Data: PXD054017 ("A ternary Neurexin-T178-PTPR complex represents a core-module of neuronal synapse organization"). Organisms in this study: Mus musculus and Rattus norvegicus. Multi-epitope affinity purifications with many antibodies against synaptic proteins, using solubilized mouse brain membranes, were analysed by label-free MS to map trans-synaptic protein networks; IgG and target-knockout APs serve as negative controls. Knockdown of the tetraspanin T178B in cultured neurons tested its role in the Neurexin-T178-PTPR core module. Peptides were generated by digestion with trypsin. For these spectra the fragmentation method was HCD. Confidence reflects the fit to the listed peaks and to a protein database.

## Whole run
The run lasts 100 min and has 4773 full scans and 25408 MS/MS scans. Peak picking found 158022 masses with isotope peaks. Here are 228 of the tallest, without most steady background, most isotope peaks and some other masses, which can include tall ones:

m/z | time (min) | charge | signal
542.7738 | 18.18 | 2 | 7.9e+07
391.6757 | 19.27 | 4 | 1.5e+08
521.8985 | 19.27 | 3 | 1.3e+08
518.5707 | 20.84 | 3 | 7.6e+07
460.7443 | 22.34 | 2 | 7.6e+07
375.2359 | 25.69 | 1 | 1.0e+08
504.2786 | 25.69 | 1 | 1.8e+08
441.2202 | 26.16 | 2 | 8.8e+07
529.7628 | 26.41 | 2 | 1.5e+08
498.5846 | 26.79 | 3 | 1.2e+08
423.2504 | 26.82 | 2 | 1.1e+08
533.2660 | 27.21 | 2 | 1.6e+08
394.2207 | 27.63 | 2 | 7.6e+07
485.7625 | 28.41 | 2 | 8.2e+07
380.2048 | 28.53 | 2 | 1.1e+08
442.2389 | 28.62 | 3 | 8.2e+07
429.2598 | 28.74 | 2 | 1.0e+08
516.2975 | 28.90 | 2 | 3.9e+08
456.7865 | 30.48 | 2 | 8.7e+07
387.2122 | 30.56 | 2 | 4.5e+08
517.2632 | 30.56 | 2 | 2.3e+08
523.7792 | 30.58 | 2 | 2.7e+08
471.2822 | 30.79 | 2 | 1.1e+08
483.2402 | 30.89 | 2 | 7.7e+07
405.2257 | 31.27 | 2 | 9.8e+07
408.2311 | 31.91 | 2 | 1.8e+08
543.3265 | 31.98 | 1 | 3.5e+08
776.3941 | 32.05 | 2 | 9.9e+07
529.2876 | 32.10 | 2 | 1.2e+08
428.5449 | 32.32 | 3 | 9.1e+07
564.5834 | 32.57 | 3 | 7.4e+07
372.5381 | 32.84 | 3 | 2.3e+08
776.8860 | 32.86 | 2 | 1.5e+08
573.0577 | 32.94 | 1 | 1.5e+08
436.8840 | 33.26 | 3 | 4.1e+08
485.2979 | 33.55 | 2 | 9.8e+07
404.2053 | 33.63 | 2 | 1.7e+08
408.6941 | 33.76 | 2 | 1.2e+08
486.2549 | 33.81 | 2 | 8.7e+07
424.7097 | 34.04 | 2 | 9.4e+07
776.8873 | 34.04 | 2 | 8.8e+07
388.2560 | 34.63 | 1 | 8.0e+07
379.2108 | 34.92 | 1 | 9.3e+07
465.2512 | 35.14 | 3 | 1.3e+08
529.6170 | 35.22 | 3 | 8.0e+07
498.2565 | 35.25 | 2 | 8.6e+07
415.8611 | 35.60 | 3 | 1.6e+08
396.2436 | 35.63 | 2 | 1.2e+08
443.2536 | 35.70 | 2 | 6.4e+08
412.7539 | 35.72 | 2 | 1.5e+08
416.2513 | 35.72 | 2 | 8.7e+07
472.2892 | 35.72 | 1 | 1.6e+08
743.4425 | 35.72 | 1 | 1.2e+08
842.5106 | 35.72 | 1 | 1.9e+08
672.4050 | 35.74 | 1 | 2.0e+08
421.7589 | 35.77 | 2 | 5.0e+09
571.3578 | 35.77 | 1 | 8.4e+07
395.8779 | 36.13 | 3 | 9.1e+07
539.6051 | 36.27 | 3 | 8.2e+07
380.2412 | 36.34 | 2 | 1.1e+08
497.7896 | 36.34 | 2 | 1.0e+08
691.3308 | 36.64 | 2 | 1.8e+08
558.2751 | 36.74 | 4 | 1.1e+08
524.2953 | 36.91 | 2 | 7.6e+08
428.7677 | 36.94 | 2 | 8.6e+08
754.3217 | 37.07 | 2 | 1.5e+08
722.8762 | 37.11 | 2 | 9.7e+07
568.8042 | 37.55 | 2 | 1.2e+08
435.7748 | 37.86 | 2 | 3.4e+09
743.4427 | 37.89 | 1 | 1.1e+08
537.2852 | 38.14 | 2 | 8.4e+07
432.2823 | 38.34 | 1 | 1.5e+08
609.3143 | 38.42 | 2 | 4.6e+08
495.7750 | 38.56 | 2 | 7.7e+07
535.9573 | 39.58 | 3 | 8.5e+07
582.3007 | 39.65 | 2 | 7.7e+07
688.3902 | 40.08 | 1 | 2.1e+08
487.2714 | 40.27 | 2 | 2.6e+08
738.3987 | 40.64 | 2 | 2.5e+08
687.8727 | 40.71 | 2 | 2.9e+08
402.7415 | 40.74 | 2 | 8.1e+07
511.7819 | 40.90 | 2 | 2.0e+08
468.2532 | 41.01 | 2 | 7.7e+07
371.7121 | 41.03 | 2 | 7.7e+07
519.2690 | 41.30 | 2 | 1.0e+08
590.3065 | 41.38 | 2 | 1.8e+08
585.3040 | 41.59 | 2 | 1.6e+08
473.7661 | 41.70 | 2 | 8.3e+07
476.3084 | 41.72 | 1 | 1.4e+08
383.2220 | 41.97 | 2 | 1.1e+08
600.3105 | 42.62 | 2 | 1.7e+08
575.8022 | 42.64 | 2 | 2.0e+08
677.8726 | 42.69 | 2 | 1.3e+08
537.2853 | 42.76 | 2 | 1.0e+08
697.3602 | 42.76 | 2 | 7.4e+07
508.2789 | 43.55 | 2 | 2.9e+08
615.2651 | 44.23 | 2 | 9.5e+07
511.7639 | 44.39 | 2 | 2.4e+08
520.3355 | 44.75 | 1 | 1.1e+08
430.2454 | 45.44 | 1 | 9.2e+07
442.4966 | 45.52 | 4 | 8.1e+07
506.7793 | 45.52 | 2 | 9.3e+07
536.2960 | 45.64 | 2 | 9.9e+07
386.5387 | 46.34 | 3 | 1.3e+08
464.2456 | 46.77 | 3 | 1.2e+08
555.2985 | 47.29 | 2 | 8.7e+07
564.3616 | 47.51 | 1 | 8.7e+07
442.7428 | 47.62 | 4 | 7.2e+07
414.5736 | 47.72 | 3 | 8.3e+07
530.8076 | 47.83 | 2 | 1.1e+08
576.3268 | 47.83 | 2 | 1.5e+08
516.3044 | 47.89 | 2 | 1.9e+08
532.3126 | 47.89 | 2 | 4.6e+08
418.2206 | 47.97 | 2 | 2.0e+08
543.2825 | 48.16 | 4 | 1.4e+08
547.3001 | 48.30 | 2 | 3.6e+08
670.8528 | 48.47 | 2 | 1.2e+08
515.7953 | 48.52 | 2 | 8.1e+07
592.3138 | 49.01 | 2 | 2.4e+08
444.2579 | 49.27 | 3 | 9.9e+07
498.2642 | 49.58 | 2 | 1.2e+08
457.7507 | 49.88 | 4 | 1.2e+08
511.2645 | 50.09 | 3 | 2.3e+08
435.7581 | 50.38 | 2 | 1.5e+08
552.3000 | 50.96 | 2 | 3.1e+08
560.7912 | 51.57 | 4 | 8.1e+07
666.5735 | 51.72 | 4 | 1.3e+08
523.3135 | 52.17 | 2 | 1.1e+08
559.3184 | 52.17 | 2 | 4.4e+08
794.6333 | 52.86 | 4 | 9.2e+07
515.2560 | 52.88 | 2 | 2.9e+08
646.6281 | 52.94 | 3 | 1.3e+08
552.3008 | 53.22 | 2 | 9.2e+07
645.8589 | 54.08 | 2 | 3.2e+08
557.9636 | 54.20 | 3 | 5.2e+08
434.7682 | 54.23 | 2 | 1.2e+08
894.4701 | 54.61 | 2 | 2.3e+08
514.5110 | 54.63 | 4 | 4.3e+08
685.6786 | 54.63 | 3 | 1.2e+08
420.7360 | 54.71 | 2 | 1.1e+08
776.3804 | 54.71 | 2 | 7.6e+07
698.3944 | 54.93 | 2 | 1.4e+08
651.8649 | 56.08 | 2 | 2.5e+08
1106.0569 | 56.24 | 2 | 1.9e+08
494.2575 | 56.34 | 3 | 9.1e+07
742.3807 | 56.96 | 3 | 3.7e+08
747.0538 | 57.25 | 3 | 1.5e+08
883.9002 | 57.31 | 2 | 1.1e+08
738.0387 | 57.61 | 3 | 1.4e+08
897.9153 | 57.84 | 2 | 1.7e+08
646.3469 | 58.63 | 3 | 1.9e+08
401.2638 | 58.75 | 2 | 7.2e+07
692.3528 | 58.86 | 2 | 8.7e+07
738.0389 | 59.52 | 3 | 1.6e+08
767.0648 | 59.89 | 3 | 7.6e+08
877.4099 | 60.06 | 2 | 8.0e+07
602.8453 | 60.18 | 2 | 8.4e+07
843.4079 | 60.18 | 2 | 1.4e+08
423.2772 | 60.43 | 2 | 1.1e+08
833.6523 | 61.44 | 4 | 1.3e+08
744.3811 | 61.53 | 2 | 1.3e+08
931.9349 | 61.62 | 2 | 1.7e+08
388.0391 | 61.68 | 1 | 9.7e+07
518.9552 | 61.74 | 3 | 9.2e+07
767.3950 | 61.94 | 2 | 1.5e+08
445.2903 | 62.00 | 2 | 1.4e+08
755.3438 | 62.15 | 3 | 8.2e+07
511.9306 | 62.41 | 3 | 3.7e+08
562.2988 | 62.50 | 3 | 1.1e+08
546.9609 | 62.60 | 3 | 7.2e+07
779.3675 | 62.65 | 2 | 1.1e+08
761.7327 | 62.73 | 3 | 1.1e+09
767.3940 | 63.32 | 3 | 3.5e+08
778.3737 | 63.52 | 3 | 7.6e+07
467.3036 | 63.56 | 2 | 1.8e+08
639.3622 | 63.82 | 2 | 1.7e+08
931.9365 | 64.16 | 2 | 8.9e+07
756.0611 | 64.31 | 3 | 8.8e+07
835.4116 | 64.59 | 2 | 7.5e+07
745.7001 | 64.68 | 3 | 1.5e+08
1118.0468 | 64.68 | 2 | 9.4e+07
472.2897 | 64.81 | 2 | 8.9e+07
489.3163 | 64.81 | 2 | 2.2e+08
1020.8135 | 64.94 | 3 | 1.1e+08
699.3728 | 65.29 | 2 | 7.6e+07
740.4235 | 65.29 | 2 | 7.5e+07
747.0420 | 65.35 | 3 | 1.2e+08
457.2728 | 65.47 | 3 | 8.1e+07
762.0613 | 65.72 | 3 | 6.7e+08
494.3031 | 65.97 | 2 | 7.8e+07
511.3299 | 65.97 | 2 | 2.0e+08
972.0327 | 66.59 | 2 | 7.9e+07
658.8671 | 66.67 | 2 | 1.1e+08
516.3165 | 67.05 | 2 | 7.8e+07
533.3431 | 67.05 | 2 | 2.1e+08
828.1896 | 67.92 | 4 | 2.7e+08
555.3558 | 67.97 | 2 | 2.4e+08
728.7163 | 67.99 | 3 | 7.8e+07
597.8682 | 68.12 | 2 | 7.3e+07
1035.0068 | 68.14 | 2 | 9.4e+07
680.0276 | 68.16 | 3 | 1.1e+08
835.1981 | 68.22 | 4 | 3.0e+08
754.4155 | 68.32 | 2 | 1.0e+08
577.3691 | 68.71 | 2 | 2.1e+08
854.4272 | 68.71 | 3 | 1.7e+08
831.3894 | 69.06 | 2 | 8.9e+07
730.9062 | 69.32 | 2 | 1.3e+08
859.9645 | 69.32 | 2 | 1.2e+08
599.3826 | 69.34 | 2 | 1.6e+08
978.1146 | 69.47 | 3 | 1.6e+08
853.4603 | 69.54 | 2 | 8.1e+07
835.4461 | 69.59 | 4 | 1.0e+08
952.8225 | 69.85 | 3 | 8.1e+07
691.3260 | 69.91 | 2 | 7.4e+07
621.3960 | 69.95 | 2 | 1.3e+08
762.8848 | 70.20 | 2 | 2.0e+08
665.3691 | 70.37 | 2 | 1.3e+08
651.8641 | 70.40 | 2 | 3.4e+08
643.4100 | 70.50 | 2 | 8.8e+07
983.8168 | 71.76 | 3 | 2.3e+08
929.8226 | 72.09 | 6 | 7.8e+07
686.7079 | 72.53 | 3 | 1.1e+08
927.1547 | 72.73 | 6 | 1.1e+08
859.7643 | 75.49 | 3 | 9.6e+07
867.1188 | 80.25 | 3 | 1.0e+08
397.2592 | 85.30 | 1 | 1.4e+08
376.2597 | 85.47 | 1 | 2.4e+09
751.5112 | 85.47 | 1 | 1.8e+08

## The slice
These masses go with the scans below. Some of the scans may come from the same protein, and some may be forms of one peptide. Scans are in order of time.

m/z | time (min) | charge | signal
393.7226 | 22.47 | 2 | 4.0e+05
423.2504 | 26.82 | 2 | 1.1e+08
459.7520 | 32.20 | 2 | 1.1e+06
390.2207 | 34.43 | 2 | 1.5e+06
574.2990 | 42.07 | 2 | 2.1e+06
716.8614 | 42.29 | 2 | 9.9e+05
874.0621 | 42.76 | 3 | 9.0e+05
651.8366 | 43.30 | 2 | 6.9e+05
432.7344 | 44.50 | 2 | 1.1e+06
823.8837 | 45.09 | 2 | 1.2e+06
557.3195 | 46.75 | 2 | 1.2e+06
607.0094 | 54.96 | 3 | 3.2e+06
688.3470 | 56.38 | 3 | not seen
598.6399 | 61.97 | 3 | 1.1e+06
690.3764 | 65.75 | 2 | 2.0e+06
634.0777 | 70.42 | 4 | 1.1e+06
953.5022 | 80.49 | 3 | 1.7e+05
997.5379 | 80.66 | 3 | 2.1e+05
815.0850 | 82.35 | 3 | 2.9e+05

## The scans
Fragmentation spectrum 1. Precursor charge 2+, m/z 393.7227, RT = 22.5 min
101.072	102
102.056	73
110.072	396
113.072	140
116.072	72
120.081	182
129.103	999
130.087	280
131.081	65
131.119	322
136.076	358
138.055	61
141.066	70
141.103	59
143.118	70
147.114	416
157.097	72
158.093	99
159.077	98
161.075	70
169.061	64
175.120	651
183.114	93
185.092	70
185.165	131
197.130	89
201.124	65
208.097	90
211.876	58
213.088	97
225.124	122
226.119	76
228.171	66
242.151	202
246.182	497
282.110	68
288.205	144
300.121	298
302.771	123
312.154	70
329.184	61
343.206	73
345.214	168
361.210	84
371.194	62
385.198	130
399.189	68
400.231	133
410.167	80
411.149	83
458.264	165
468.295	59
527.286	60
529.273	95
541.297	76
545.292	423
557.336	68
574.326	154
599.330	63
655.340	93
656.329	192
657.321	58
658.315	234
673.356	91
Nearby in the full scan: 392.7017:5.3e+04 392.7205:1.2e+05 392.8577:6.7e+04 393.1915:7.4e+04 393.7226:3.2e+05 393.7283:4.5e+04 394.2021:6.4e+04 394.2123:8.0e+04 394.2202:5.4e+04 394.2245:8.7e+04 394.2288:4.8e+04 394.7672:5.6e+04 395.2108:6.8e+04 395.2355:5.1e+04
Fragment assignments:
- 147.114: y1 +K
- 246.182: y2 +V
- 361.210: y3 +D
- 458.264: y4 +P
- 545.292: y5 +S
- 673.356: y6 +Q
- 242.151: b2 +LQ
- 329.184: b3 +S
- 129.103: y1-H2O
- 130.087: y1-NH3
- 228.171: y2-H2O
- 527.286: y5-H2O
- 655.340: y6-H2O
- 656.329: y6-NH3
- 225.124: b2-NH3
- 312.154: b3-NH3
- 282.110: int SPD-H2O
- 300.121: int SPD
- 399.189: int SPDV
- 101.072: Q immonium
Possible sequences:
- LQSPDVK, 0.99
Protein: Metabotropic glutamate receptor 5 (Grm5, P31424, Rattus norvegicus)

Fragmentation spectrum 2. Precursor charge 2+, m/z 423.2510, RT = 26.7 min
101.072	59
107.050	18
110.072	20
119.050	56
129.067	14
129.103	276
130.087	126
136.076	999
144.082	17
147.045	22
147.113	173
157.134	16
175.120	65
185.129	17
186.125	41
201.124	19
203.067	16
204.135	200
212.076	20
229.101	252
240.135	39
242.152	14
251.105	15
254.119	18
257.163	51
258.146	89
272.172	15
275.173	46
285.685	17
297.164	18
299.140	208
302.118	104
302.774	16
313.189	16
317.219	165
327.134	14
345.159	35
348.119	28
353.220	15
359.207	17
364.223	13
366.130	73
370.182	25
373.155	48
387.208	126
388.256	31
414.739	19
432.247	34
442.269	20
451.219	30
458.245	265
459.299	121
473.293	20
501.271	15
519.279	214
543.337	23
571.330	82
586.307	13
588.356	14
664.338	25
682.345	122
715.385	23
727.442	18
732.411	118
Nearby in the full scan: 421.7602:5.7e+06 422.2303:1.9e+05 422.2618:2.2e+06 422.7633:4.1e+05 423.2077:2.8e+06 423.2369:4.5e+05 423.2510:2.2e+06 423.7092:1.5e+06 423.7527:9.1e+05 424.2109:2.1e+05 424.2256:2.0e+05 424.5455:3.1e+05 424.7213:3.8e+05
Fragment assignments: -
Possible sequences: none found

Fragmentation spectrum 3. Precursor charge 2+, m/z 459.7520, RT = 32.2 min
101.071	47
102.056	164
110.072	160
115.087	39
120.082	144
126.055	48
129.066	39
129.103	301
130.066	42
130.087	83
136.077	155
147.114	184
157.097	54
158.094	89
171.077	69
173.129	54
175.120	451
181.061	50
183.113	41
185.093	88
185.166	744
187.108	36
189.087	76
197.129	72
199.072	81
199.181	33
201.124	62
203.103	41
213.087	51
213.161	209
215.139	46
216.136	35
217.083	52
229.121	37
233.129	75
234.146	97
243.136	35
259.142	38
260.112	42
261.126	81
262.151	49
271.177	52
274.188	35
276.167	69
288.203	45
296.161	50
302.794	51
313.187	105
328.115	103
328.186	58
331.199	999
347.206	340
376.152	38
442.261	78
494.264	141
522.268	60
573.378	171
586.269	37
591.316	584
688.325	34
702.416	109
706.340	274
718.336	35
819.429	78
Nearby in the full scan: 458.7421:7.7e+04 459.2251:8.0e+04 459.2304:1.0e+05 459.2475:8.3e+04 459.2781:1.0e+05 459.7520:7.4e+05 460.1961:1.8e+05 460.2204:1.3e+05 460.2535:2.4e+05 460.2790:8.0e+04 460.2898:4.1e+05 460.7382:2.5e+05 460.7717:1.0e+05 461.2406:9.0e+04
Fragment assignments:
- 147.114: y1 +K
- 234.146: y2 +S
- 331.199: y3 +P
- 494.264: y4 +Y
- 591.316: y5 +P
- 296.161: y5^2+
- 706.340: y6 +D
- 819.429: y7 +L
- 213.161: b2 +VL
- 328.186: b3 +D
- 129.103: y1-H2O
- 130.087: y1-NH3
- 216.136: y2-H2O
- 313.187: y3-H2O
- 185.166: a2
- 157.097: int PS-CO
- 185.093: int PS
- 201.124: int LD-CO
- 213.087: int DP
- 229.121: int LD
- 233.129: int PY-CO
- 261.126: int PY
- 376.152: int DPY
- 136.077: Y immonium
Possible sequences:
- VLDPYPSK, 0.99
Protein: Leucine--tRNA ligase, cytoplasmic (Lars1, Q5PPJ6, Rattus norvegicus)

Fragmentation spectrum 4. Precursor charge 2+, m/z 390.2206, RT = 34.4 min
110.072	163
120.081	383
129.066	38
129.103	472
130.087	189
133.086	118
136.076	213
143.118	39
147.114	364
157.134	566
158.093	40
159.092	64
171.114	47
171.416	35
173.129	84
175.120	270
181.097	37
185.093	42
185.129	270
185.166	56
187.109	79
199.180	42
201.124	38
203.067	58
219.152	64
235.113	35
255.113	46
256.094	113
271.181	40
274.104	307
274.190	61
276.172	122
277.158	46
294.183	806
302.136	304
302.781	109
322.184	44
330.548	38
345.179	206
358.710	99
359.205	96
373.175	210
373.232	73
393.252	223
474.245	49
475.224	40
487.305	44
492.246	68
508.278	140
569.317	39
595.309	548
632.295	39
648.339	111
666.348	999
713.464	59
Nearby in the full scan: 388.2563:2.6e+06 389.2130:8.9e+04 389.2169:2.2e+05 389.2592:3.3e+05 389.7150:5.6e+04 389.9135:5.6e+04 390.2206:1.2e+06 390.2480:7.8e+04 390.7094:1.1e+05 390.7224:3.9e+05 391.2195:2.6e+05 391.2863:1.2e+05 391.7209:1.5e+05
Fragment assignments:
- 147.114: y1 +K
- 294.183: y2 +F
- 393.252: y3 +V
- 508.278: y4 +D
- 595.309: y5 +S
- 666.348: y6 +A
- 185.129: b2 +IA
- 129.103: y1-H2O
- 130.087: y1-NH3
- 276.172: y2-H2O
- 277.158: y2-NH3
- 648.339: y6-H2O
- 157.134: a2
- 203.067: int SD
- 256.094: int ASD-H2O
- 274.104: int ASD
- 302.136: int SDV
- 373.175: int ASDV
- 120.081: F immonium
Possible sequences:
- IASDVFK, 0.99
Protein: Arachidonate--CoA ligase (Slc27a4, A6JTS4, Rattus norvegicus)

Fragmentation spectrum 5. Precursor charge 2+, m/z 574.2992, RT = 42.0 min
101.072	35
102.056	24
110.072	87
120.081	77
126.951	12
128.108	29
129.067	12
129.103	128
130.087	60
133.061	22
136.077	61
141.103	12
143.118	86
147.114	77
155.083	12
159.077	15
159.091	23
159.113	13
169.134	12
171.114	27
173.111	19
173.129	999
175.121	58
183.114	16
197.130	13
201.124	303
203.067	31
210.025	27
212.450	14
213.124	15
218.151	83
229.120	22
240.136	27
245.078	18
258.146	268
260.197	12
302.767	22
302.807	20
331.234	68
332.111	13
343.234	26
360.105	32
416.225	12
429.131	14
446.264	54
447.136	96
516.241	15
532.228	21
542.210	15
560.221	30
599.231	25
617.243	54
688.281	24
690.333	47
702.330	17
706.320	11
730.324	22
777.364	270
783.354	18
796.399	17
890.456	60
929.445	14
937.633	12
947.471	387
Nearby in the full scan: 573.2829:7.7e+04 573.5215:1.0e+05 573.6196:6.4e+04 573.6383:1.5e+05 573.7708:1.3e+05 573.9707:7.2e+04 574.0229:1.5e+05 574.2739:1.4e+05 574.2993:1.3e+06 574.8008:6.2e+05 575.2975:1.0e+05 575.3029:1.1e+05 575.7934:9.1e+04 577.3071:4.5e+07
Fragment assignments:
- 147.114: y1 +K
- 218.151: y2 +A
- 331.234: y3 +I
- 446.264: y4 +D
- 690.333: y6 +DE
- 777.364: y7 +S
- 890.456: y8 +L
- 947.471: y9 +G
- 201.124: b2 +SL
- 258.146: b3 +G
- 702.330: b7
- 129.103: y1-H2O
- 130.087: y1-NH3
- 183.114: b2-H2O
- 240.136: b3-H2O
- 173.129: a2
- 143.118: int LG-CO
- 171.114: int LG
- 203.067: int SD
- 229.120: int DI
- 245.078: int DE
- 332.111: int SDE
- 360.105: int DED
- 447.136: int SDED
- 102.056: E immonium
Possible sequences:
- SLGLSDEDIAK, 0.99
Protein: Leucine--tRNA ligase, cytoplasmic (Lars1, Q5PPJ6, Rattus norvegicus)

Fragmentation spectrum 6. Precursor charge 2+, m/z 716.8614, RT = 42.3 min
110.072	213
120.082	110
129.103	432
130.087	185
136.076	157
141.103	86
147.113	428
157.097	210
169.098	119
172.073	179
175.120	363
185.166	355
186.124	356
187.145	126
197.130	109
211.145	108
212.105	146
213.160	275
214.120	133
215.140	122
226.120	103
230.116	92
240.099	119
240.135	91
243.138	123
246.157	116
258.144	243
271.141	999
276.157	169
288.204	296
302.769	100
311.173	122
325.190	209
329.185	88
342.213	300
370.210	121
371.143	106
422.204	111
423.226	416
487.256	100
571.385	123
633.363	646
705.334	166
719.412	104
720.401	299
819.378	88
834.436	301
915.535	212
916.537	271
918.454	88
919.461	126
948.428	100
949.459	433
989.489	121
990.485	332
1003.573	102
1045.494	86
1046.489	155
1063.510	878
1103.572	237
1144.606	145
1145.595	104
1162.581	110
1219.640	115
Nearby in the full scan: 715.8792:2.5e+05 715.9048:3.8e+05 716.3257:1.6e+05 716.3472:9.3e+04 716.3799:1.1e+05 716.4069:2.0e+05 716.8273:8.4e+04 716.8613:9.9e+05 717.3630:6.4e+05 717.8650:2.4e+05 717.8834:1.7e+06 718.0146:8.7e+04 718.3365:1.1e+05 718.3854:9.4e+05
Fragment assignments:
- 147.113: y1 +K
- 276.157: y2 +E
- 423.226: y3 +F
- 633.363: y5 +PL
- 720.401: y6 +S
- 834.436: y7 +N
- 949.459: y8 +D
- 1063.510: y9 +N
- 1162.581: y10 +V
- 157.097: b2 +VG
- 271.141: b3 +N
- 370.210: b4 +V
- 130.087: y1-NH3
- 258.144: y2-H2O
- 1045.494: y9-H2O
- 1046.489: y9-NH3
- 129.103: a2
- 342.213: a4
- 172.073: int GN
- 186.124: int NV-CO
- 211.145: int PL
- 214.120: int NV
- 487.256: int PLFE
- 120.082: F immonium
Possible sequences:
- VGNVNDNSPLFEK, 0.99
Protein: Protocadherin Fat 3 (Fat3, Q8R508, Rattus norvegicus)

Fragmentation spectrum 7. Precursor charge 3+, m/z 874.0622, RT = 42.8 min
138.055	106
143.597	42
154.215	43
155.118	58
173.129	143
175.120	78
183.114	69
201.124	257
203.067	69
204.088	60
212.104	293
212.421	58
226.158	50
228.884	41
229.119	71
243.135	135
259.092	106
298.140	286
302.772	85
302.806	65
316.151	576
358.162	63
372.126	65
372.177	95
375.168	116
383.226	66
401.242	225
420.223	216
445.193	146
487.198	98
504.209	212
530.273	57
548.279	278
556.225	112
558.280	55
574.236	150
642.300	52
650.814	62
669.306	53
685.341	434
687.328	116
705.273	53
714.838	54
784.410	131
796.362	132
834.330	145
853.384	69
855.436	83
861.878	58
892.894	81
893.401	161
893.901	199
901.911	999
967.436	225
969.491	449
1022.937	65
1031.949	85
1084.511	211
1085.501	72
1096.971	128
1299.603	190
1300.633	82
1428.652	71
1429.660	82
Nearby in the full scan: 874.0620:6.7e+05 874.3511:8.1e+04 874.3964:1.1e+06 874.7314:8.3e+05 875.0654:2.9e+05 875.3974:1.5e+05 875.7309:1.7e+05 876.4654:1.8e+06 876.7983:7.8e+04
Fragment assignments:
- 175.120: y1 +R
- 420.223: y4 +GST
- 548.279: y5 +Q
- 685.341: y6 +H
- 784.410: y7 +V
- 969.491: y10 +GGA
- 1084.511: y11 +D
- 1299.603: y13 +SQ
- 1428.652: y14 +E
- 714.838: y14^2+
- 796.362: y15^2+ +Y
- 853.384: y16^2+ +N
- 901.911: y17^2+ +P
- 967.436: y18^2+ +M
- 1031.949: y19^2+ +E
- 201.124: b2 +LS
- 316.151: b3 +D
- 558.280: b5 +IE
- 687.328: b6 +E
- 530.273: y5-H2O
- 892.894: y17-H2O^2+
- 893.401: y17-NH3^2+
- 1022.937: y19-H2O^2+
- 183.114: b2-H2O
- 298.140: b3-H2O
- 669.306: b6-H2O
- 173.129: a2
- 203.067: int SD
- 212.104: int PN
- 229.119: int DI
- 243.135: int IE
- 259.092: int EE
- 358.162: int DIE
- 372.177: int IEE
- 375.168: int PNY
- 445.193: int SDIE
- 504.209: int PNYE
- 893.901: y17-NH3^2+ M+1
- 1429.660: y14 M+1
Possible sequences:
- LSDIEEMPNYESQDGGAVHQGSTR, 0.99
Protein: Protocadherin Fat 3 (Fat3, Q8R508, Rattus norvegicus)

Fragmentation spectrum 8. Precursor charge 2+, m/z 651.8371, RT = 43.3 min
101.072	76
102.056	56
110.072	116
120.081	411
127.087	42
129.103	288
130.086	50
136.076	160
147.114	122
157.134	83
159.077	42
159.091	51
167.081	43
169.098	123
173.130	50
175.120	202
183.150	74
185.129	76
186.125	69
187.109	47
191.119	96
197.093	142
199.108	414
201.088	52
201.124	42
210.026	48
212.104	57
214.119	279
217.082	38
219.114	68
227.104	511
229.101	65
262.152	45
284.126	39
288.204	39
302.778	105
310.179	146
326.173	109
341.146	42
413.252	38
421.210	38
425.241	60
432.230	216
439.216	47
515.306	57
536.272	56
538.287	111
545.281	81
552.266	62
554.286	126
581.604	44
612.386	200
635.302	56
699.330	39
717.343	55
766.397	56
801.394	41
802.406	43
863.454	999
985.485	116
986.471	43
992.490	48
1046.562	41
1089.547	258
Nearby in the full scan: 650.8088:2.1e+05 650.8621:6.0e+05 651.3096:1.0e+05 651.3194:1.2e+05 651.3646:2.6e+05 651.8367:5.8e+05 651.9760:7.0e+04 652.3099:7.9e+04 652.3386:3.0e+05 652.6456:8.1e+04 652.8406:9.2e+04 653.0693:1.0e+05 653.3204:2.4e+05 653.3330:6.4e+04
Fragment assignments:
- 147.114: y1 +K
- 310.179: y2 +Y
- 439.216: y3 +E
- 538.287: y4 +V
- 766.397: y6 +LD
- 863.454: y7 +P
- 432.230: y7^2+
- 992.490: y8 +E
- 1089.547: y9 +P
- 545.281: y9^2+
- 214.119: b2 +VN
- 129.103: y1-H2O
- 130.086: y1-NH3
- 421.210: y3-H2O
- 635.302: y5-H2O
- 536.272: y9-H2O^2+
- 197.093: b2-NH3
- 186.125: a2
- 326.173: int PLD
- 341.146: int NPE
- 425.241: int PLDV
- 552.266: int PEPLD
- 554.286: int PLDVE
- 717.343: int PLDVEY
- 102.056: E immonium
- 136.076: Y immonium
Possible sequences:
- VNPEPLDVEYK, 0.99
Protein: Protocadherin Fat 3 (Fat3, Q8R508, Rattus norvegicus)

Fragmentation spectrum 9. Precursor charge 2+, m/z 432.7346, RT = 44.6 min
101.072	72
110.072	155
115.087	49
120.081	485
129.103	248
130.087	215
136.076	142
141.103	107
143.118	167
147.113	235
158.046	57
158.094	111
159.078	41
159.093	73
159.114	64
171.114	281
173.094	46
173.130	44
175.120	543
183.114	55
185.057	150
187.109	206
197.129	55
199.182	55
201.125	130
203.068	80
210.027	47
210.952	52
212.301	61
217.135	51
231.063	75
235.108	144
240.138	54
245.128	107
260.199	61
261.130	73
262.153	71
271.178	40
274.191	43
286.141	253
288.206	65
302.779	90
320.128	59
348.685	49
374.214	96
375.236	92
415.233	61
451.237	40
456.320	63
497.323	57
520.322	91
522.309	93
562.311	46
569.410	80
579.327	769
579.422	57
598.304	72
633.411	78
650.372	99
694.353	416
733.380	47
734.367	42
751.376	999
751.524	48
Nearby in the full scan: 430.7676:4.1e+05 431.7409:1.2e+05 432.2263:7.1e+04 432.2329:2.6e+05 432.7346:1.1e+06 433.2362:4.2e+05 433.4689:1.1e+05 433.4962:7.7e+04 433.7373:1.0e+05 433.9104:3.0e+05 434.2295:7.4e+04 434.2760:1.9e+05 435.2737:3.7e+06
Fragment assignments:
- 175.120: y1 +R
- 262.153: y2 +S
- 375.236: y3 +L
- 579.327: y5 +FG
- 694.353: y6 +D
- 751.376: y7 +G
- 171.114: b2 +LG
- 286.141: b3 +D
- 158.094: y1-NH3
- 245.128: y2-NH3
- 415.233: y4-NH3
- 143.118: a2
- 173.130: int LS-CO
- 183.114: int LS-H2O
- 201.125: int LS
- 320.128: int GDF
- 120.081: F immonium
Possible sequences:
- LGDFGLSR, 0.98
Protein: Focal adhesion kinase 1 (Ptk2, P34152, Mus musculus) (or a close relative)

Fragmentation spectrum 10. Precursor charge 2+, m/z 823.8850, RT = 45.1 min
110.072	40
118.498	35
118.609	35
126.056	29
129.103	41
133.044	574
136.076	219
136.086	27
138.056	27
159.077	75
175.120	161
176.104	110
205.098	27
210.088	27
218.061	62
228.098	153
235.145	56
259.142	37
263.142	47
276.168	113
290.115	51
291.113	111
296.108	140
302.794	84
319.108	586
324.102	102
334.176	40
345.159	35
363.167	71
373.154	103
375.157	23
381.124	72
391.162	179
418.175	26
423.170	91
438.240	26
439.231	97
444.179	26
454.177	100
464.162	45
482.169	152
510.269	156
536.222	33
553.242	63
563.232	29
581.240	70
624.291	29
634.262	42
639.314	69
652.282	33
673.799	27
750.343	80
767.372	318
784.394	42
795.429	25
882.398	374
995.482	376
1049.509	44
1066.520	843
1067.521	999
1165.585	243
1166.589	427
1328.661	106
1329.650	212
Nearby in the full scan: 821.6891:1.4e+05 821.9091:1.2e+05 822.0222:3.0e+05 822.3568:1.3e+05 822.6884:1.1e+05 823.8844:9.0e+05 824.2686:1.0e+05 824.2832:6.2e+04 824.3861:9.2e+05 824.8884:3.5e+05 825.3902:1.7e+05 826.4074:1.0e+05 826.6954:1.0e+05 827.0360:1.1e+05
Fragment assignments:
- 175.120: y1 +R
- 276.168: y2 +T
- 439.231: y3 +Y
- 510.269: y4 +A
- 639.314: y5 +E
- 767.372: y6 +Q
- 882.398: y7 +D
- 995.482: y8 +L
- 1066.520: y9 +A
- 1165.585: y10 +V
- 1328.661: y11 +Y
- 159.077: b2 +TG
- 319.108: b3 +C[+57.0215]
- 482.169: b4 +Y
- 581.240: b5 +V
- 652.282: b6 +A
- 259.142: y2-NH3
- 750.343: y6-NH3
- 464.162: b4-H2O
- 563.232: b5-H2O
- 634.262: b6-H2O
- 291.113: a3
- 454.177: a4
- 553.242: a5
- 218.061: int GC[+57.0215]
- 235.145: int YV-CO
- 263.142: int YV
- 296.108: int C[+57.0215]Y-CO
- 324.102: int C[+57.0215]Y
- 334.176: int YVA
- 381.124: int GC[+57.0215]Y
- 423.170: int C[+57.0215]YV
- 133.044: C(cam) immonium
- 136.076: Y immonium
- 1067.521: y9 M+1
Possible sequences:
- TGC[+57.0215]YVALDQEAYTR, 0.99
Protein: Arachidonate--CoA ligase (Slc27a4, A6JTS4, Rattus norvegicus)

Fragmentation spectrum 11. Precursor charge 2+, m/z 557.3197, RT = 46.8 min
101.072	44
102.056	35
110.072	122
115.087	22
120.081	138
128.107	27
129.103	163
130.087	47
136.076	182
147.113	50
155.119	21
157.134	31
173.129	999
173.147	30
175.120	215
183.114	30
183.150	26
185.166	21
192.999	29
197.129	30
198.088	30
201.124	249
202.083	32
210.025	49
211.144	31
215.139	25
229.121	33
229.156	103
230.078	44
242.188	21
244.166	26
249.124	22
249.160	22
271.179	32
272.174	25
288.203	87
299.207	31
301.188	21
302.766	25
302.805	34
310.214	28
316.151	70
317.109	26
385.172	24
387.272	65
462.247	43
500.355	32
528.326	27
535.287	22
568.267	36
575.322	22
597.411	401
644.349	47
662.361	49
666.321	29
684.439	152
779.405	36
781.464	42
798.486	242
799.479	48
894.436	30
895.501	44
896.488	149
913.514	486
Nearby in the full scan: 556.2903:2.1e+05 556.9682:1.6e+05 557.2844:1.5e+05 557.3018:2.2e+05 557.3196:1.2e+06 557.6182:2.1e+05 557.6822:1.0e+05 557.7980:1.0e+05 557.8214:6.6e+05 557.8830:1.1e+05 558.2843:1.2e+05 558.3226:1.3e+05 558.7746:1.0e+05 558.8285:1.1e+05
Fragment assignments:
- 175.120: y1 +R
- 288.203: y2 +I
- 387.272: y3 +V
- 500.355: y4 +L
- 597.411: y5 +P
- 299.207: y5^2+
- 684.439: y6 +S
- 798.486: y7 +N
- 913.514: y8 +D
- 201.124: b2 +SL
- 316.151: b3 +D
- 271.179: y2-NH3
- 781.464: y7-NH3
- 895.501: y8-H2O
- 896.488: y8-NH3
- 183.114: b2-H2O
- 173.129: a2
- 183.150: int PL-CO
- 202.083: int NS
- 211.144: int PL
- 230.078: int DN
- 310.214: int PLV
- 317.109: int DNS
Possible sequences:
- SLDNSPLVIR, 0.99
Protein: Protocadherin Fat 3 (Fat3, Q8R508, Rattus norvegicus)

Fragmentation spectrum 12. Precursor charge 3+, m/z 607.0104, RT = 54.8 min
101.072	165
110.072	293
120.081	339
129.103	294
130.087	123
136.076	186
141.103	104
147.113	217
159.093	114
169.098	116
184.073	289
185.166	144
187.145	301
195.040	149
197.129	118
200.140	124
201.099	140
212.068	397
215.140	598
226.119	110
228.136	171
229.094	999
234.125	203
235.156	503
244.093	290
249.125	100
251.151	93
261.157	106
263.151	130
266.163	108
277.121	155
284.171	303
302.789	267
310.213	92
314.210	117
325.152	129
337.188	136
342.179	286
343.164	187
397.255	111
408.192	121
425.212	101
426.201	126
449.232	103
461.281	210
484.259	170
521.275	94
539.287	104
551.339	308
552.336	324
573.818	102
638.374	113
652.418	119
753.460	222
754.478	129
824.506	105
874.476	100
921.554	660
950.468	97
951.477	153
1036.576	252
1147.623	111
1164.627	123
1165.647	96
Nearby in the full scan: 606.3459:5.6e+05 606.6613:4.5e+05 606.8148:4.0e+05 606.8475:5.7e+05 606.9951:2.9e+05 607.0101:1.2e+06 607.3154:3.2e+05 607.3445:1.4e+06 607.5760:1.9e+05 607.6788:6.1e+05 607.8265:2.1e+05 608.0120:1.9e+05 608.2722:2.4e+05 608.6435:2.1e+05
Fragment assignments:
- 147.113: y1 +K
- 284.171: y2 +H
- 397.255: y3 +L
- 652.418: y6 +AAL
- 753.460: y7 +T
- 824.506: y8 +A
- 921.554: y9 +P
- 461.281: y9^2+
- 1036.576: y10 +D
- 1164.627: y11 +Q
- 229.094: b2 +NN
- 342.179: b3 +I
- 129.103: y1-H2O
- 130.087: y1-NH3
- 266.163: y2-H2O
- 1147.623: y11-NH3
- 573.818: y11-H2O^2+
- 212.068: b2-NH3
- 325.152: b3-NH3
- 425.212: b4-H2O
- 426.201: b4-NH3
- 539.287: b5-NH3
- 201.099: a2
- 141.103: int PA-CO
- 169.098: int PA
- 187.145: int IT-CO
- 197.129: int IT-H2O
- 200.140: int NI-CO
- 215.140: int IT
- 228.136: int NI
- 244.093: int QD
- 251.151: int LH
- 314.210: int TLV
- 343.164: int VQD
- 101.072: Q immonium
- 110.072: H immonium
Possible sequences:
- NNITLVQDPATAALLHK, 0.99
Protein: Protocadherin Fat 3 (Fat3, Q8R508, Rattus norvegicus)

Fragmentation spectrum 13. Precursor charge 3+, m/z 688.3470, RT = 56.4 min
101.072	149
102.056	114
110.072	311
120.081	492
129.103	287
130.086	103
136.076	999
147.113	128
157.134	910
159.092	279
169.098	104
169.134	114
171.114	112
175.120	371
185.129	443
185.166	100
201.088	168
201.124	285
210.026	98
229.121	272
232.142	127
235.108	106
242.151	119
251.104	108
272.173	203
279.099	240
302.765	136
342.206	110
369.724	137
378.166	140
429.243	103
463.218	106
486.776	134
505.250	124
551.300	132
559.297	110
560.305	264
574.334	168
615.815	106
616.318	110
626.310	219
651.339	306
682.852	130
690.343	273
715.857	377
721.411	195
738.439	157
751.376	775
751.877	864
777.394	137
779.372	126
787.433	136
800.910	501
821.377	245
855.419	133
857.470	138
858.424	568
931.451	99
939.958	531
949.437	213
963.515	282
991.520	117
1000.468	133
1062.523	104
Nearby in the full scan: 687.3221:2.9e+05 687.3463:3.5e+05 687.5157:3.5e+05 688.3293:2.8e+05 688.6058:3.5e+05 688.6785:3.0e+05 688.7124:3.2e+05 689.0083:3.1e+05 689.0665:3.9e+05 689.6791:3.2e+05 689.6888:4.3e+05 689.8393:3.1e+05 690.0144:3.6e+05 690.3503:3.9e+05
Fragment assignments:
- 175.120: y1 +R
- 272.173: y2 +P
- 738.439: y7
- 369.724: y7^2+
- 486.776: y9^2+ +SF
- 551.300: y10^2+ +E
- 615.815: y11^2+ +E
- 651.339: y12^2+ +A
- 715.857: y13^2+ +E
- 751.376: y14^2+ +A
- 800.910: y15^2+ +V
- 858.424: y16^2+ +D
- 939.958: y17^2+ +Y
- 185.129: b2 +AL
- 463.218: b4 +YD
- 721.411: y7-NH3
- 931.451: y17-NH3^2+
- 157.134: a2
- 169.098: int PA
- 171.114: int VA
- 201.088: int AE
- 235.108: int SF
- 251.104: int YD-CO
- 279.099: int YD
- 378.166: int YDV
- 102.056: E immonium
- 120.081: F immonium
- 136.076: Y immonium
- 616.318: y11^2+ M+1
- 751.877: y14^2+ M+1
Possible sequences:
- ALYDVAEAEESFPAAARPR, 0.99
Protein: Metabotropic glutamate receptor 5 (Grm5, P31424, Rattus norvegicus)

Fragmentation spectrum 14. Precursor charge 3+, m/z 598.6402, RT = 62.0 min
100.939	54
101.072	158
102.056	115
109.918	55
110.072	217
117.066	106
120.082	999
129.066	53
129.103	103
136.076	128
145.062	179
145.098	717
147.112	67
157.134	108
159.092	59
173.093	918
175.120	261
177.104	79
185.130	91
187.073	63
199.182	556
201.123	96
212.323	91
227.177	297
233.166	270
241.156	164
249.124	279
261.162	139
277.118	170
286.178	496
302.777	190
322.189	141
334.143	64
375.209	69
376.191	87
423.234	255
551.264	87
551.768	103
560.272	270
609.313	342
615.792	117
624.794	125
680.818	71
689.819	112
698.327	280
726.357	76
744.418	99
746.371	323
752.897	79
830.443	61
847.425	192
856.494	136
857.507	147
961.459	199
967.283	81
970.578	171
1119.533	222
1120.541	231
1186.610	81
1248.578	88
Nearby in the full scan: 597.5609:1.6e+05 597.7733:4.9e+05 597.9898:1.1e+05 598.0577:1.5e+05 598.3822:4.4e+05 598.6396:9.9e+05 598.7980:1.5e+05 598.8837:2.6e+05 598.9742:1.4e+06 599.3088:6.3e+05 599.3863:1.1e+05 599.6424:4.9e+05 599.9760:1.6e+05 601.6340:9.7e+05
Fragment assignments:
- 175.120: y1 +R
- 322.189: y2 +F
- 423.234: y3 +T
- 609.313: y4 +W
- 746.371: y5 +H
- 847.425: y6 +T
- 961.459: y7 +N
- 1119.533: y9 +GT
- 560.272: y9^2+
- 1248.578: y10 +E
- 624.794: y10^2+
- 698.327: y11^2+ +F
- 173.093: b2 +TA
- 286.178: b3 +L
- 551.264: y9-H2O^2+
- 551.768: y9-NH3^2+
- 615.792: y10-H2O^2+
- 689.819: y11-NH3^2+
- 145.098: a2
- 157.134: int AL-CO
- 185.130: int AL
- 187.073: int EG
- 199.182: int LI-CO
- 227.177: int LI
- 233.166: int IF-CO
- 249.124: int TF
- 261.162: int IF
- 277.118: int FE
- 334.143: int FEG
- 102.056: E immonium
- 110.072: H immonium
- 120.082: F immonium
- 159.092: W immonium
- 1120.541: y9 M+1
Possible sequences:
- TALIFEGTNTHWTFR, 0.99
Protein: Arachidonate--CoA ligase (Slc27a4, A6JTS4, Rattus norvegicus)

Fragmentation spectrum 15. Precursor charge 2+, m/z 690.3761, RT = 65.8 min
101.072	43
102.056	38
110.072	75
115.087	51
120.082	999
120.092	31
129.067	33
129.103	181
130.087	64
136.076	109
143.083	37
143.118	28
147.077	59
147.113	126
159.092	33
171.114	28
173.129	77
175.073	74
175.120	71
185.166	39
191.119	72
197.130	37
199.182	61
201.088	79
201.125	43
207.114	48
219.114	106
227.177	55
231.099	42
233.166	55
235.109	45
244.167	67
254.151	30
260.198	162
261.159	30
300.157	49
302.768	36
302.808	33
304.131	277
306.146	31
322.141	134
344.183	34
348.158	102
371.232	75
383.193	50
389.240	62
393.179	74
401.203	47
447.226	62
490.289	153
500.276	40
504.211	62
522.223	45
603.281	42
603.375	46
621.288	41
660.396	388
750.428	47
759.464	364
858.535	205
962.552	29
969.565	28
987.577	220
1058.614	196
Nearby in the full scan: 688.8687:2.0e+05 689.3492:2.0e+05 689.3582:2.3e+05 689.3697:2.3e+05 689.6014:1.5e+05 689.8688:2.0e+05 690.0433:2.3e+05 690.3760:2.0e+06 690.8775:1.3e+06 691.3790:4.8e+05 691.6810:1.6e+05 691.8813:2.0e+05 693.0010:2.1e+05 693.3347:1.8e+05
Fragment assignments:
- 147.113: y1 +K
- 260.198: y2 +L
- 389.240: y3 +E
- 490.289: y4 +T
- 603.375: y5 +L
- 660.396: y6 +G
- 759.464: y7 +V
- 858.535: y8 +V
- 987.577: y9 +E
- 1058.614: y10 +A
- 175.073: b2 +SS
- 322.141: b3 +F
- 393.179: b4 +A
- 522.223: b5 +E
- 621.288: b6 +V
- 129.103: y1-H2O
- 130.087: y1-NH3
- 371.232: y3-H2O
- 969.565: y9-H2O
- 304.131: b3-H2O
- 504.211: b5-H2O
- 603.281: b6-H2O
- 147.077: a2
- 143.118: int GL-CO
- 171.114: int GL
- 191.119: int FA-CO
- 201.088: int AE
- 207.114: int SF-CO
- 219.114: int FA
- 231.099: int TE
- 235.109: int SF
- 300.157: int AEV
- 306.146: int SFA
- 344.183: int LTE
- 348.158: int FAE
- 401.203: int GLTE
- 447.226: int FAEV
- 102.056: E immonium
- 120.082: F immonium
Possible sequences:
- SSFAEVVGLTELK, 0.99
Protein: Protocadherin Fat 3 (Fat3, Q8R508, Rattus norvegicus)

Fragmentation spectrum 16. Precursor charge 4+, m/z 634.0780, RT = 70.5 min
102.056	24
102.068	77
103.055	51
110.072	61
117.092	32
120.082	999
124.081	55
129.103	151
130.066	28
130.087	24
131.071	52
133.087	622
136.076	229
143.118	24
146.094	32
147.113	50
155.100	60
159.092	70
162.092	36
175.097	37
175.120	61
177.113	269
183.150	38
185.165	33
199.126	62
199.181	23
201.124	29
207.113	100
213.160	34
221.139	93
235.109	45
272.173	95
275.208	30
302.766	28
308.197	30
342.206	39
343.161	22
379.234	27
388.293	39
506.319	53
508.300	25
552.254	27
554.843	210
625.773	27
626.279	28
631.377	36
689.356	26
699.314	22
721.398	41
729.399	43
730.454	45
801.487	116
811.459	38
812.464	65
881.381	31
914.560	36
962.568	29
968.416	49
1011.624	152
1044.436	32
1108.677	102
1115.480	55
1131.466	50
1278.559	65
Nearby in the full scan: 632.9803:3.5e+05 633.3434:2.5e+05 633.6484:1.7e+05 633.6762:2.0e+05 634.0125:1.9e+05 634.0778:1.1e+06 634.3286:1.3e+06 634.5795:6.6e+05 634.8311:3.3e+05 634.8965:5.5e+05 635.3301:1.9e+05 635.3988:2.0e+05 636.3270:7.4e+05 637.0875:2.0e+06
Fragment assignments:
- 147.113: y1 +K
- 275.208: y2 +K
- 388.293: y3 +L
- 631.377: y5 +QD
- 730.454: y6 +V
- 801.487: y7 +A
- 914.560: y8 +L
- 1011.624: y9 +P
- 506.319: y9^2+
- 1108.677: y10 +P
- 554.843: y10^2+
- 235.109: b2 +FS
- 1115.480: b9
- 1278.559: b10 +Y
- 129.103: y1-H2O
- 130.087: y1-NH3
- 207.113: a2
- 308.197: int PPL
- 343.161: int VQD
- 379.234: int PPLA
- 102.056: E immonium
- 110.072: H immonium
- 120.082: F immonium
- 136.076: Y immonium
- 159.092: W immonium
Possible sequences:
- FSEAEHWLDYFPPLAVQDLKK, 0.99
Protein: Leucine--tRNA ligase, cytoplasmic (Lars1, Q5PPJ6, Rattus norvegicus)

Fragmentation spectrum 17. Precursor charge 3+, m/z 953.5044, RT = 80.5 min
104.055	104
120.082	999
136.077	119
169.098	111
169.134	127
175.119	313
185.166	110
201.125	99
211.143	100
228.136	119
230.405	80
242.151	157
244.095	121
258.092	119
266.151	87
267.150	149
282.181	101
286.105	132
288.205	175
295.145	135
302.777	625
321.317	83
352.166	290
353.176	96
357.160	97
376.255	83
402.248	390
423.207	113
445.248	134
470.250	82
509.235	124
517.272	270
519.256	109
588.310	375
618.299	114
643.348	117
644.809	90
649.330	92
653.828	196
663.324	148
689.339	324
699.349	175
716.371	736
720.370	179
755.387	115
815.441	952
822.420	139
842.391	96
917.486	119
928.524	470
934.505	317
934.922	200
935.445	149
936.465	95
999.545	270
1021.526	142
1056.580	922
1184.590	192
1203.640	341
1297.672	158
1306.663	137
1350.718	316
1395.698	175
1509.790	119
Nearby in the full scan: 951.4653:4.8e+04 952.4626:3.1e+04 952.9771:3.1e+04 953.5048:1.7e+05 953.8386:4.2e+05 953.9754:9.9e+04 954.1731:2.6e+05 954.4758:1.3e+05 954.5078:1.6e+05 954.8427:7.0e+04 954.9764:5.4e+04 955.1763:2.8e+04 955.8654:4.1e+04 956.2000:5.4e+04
Fragment assignments:
- 175.119: y1 +R
- 288.205: y2 +I
- 402.248: y3 +N
- 517.272: y4 +D
- 588.310: y5 +A
- 716.371: y6 +Q
- 815.441: y7 +V
- 928.524: y8 +L
- 999.545: y9 +A
- 1056.580: y10 +G
- 1203.640: y11 +F
- 1350.718: y12 +F
- 169.098: b2 +AP
- 282.181: b3 +L
- 445.248: b4 +Y
- 720.370: b6 +FQ
- 934.505: b8 +TL
- 1021.526: b9 +S
- 1395.698: b13
- 699.349: y6-NH3
- 917.486: b8-NH3
- 201.125: int LS
- 211.143: int PL
- 228.136: int VQ
- 242.151: int GAL
- 267.150: int FF-CO
- 295.145: int FF
- 352.166: int FFG
- 120.082: F immonium
- 136.077: Y immonium
Possible sequences:
- APLYFQTLSTDSAIFFGALVQADNIR, 0.99
Protein: Protocadherin Fat 3 (Fat3, Q8R508, Rattus norvegicus)

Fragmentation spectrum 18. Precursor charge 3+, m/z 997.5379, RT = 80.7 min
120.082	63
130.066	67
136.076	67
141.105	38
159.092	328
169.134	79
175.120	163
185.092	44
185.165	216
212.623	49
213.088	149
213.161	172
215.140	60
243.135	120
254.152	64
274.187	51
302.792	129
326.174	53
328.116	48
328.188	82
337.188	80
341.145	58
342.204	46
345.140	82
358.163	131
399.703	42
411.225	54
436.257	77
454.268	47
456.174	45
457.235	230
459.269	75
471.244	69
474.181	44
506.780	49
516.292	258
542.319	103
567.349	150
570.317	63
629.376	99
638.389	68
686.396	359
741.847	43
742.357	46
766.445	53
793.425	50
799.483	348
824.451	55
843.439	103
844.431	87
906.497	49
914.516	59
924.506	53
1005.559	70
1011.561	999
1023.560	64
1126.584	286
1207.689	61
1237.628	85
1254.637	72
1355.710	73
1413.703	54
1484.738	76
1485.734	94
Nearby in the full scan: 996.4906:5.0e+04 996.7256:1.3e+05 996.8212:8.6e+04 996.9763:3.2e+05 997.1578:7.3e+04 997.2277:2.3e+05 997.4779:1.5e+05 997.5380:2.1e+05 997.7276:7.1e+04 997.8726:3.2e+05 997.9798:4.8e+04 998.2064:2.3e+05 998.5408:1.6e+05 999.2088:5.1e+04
Fragment assignments:
- 175.120: y1 +R
- 274.187: y2 +V
- 459.269: y4 +GQ
- 516.292: y5 +G
- 629.376: y6 +L
- 686.396: y7 +G
- 799.483: y8 +L
- 914.516: y9 +D
- 1011.561: y10 +P
- 1126.584: y11 +D
- 1254.637: y12 +Q
- 1355.710: y13 +T
- 1484.738: y14 +E
- 213.161: b2 +VL
- 342.204: b3 +E
- 457.235: b4 +D
- 570.317: b5 +L
- 766.445: b7 +PV
- 924.506: b9 +GT
- 1207.689: b12 +VIA
- 1237.628: y12-NH3
- 906.497: b9-H2O
- 1005.559: b10-H2O
- 185.165: a2
- 542.319: a5
- 185.092: int DP-CO
- 213.088: int DP
- 215.140: int LE-CO
- 243.135: int LE
- 254.152: int PVG
- 326.174: int DLP
- 328.116: int DPD
- 341.145: int QDP
- 345.140: int TQD
- 358.163: int LED
- 454.268: int PVGTV
- 456.174: int QDPD
- 471.244: int LEDL
- 567.349: int PVGTVI
- 159.092: W immonium
- 1485.734: y14 M+1
Possible sequences:
- VLEDLPVGTVIAWLETQDPDLGLGGQVR, 0.99
Protein: Protocadherin Fat 3 (Fat3, Q8R508, Rattus norvegicus)

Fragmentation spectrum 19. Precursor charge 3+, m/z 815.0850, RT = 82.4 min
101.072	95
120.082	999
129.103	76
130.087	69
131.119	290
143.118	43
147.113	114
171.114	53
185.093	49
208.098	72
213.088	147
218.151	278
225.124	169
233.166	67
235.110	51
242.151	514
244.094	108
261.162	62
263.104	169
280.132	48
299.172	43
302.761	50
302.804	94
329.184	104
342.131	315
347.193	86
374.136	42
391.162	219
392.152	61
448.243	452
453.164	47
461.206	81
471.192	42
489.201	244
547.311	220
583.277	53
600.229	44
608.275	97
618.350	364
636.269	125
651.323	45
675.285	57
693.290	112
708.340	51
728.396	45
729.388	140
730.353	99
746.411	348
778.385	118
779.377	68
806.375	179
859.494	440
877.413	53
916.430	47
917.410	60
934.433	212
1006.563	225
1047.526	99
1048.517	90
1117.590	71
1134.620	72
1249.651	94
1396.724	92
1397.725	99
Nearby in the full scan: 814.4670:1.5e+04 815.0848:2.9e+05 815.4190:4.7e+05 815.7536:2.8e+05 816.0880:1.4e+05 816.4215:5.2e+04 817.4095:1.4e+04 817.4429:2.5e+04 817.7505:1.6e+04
Fragment assignments:
- 147.113: y1 +K
- 218.151: y2 +A
- 347.193: y3 +E
- 448.243: y4 +T
- 547.311: y5 +V
- 618.350: y6 +A
- 746.411: y7 +Q
- 859.494: y8 +L
- 1006.563: y9 +F
- 1134.620: y10 +Q
- 1249.651: y11 +D
- 1396.724: y12 +F
- 242.151: b2 +IQ
- 583.277: b5 +PDE
- 730.353: b6 +F
- 877.413: b7 +F
- 934.433: b8 +G
- 1047.526: b9 +I
- 129.103: y1-H2O
- 130.087: y1-NH3
- 329.184: y3-H2O
- 728.396: y7-H2O
- 729.388: y7-NH3
- 1117.590: y10-NH3
- 225.124: b2-NH3
- 916.430: b8-H2O
- 917.410: b8-NH3
- 143.118: int GI-CO
- 171.114: int GI
- 185.093: int PD-CO
- 213.088: int PD
- 233.166: int IF-CO
- 235.110: int FD-CO
- 244.094: int DQ
- 261.162: int IF
- 263.104: int FD
- 299.172: int QAV
- 342.131: int PDE
- 391.162: int FDQ
- 489.201: int PDEF
- 636.269: int PDEFF
- 693.290: int PDEFFG
- 101.072: Q immonium
- 120.082: F immonium
- 1397.725: y12 M+1
Possible sequences:
- IQPDEFFGIFDQFLQAVTEAK, 0.99
Protein: Disheveled-associated activator of morphogenesis 1 (Daam1, A0A8I6GM04, Rattus norvegicus)

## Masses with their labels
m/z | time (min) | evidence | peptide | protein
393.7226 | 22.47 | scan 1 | LQSPDVK | Grm5
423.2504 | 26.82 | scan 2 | unassigned | -
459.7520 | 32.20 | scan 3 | VLDPYPSK | Lars1
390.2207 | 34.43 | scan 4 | IASDVFK | Slc27a4
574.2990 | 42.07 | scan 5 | SLGLSDEDIAK | Lars1
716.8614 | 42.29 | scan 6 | VGNVNDNSPLFEK | Fat3
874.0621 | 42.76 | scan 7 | LSDIEEMPNYESQDGGAVHQGSTR | Fat3
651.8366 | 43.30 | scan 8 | VNPEPLDVEYK | Fat3
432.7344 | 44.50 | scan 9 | LGDFGLSR | Ptk2 (or a close relative)
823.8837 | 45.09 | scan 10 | TGC[+57.0215]YVALDQEAYTR | Slc27a4
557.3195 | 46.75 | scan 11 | SLDNSPLVIR | Fat3
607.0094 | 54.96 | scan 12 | NNITLVQDPATAALLHK | Fat3
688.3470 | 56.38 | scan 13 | ALYDVAEAEESFPAAARPR | Grm5
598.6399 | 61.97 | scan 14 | TALIFEGTNTHWTFR | Slc27a4
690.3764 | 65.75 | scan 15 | SSFAEVVGLTELK | Fat3
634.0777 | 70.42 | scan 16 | FSEAEHWLDYFPPLAVQDLKK | Lars1
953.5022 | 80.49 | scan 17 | APLYFQTLSTDSAIFFGALVQADNIR | Fat3
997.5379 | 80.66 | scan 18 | VLEDLPVGTVIAWLETQDPDLGLGGQVR | Fat3
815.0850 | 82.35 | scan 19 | IQPDEFFGIFDQFLQAVTEAK | Daam1

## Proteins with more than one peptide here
- Scans 1 and 13: 2 peptides of Metabotropic glutamate receptor 5 (Grm5, P31424, Rattus norvegicus). These scans cover residues 328-334 and 995-1013 of its 1203 residues.
- Scans 3, 5 and 16: 3 peptides of Leucine--tRNA ligase, cytoplasmic (Lars1, Q5PPJ6, Rattus norvegicus). These scans cover residues 165-196 and 273-280 of its 1178 residues.
- Scans 4, 10 and 14: 3 peptides of Arachidonate--CoA ligase (Slc27a4, A6JTS4, Rattus norvegicus). These scans cover residues 91-105, 473-479 and 622-635 of its 643 residues.
- Scans 6, 7, 8, 11, 12, 15, 17 and 18: 8 peptides of Protocadherin Fat 3 (Fat3, Q8R508, Rattus norvegicus). These scans cover residues 399-409, 567-579, 944-971, 1789-1798, 3942-3967, 4002-4014, 4186-4202 and 4363-4386 of its 4555 residues.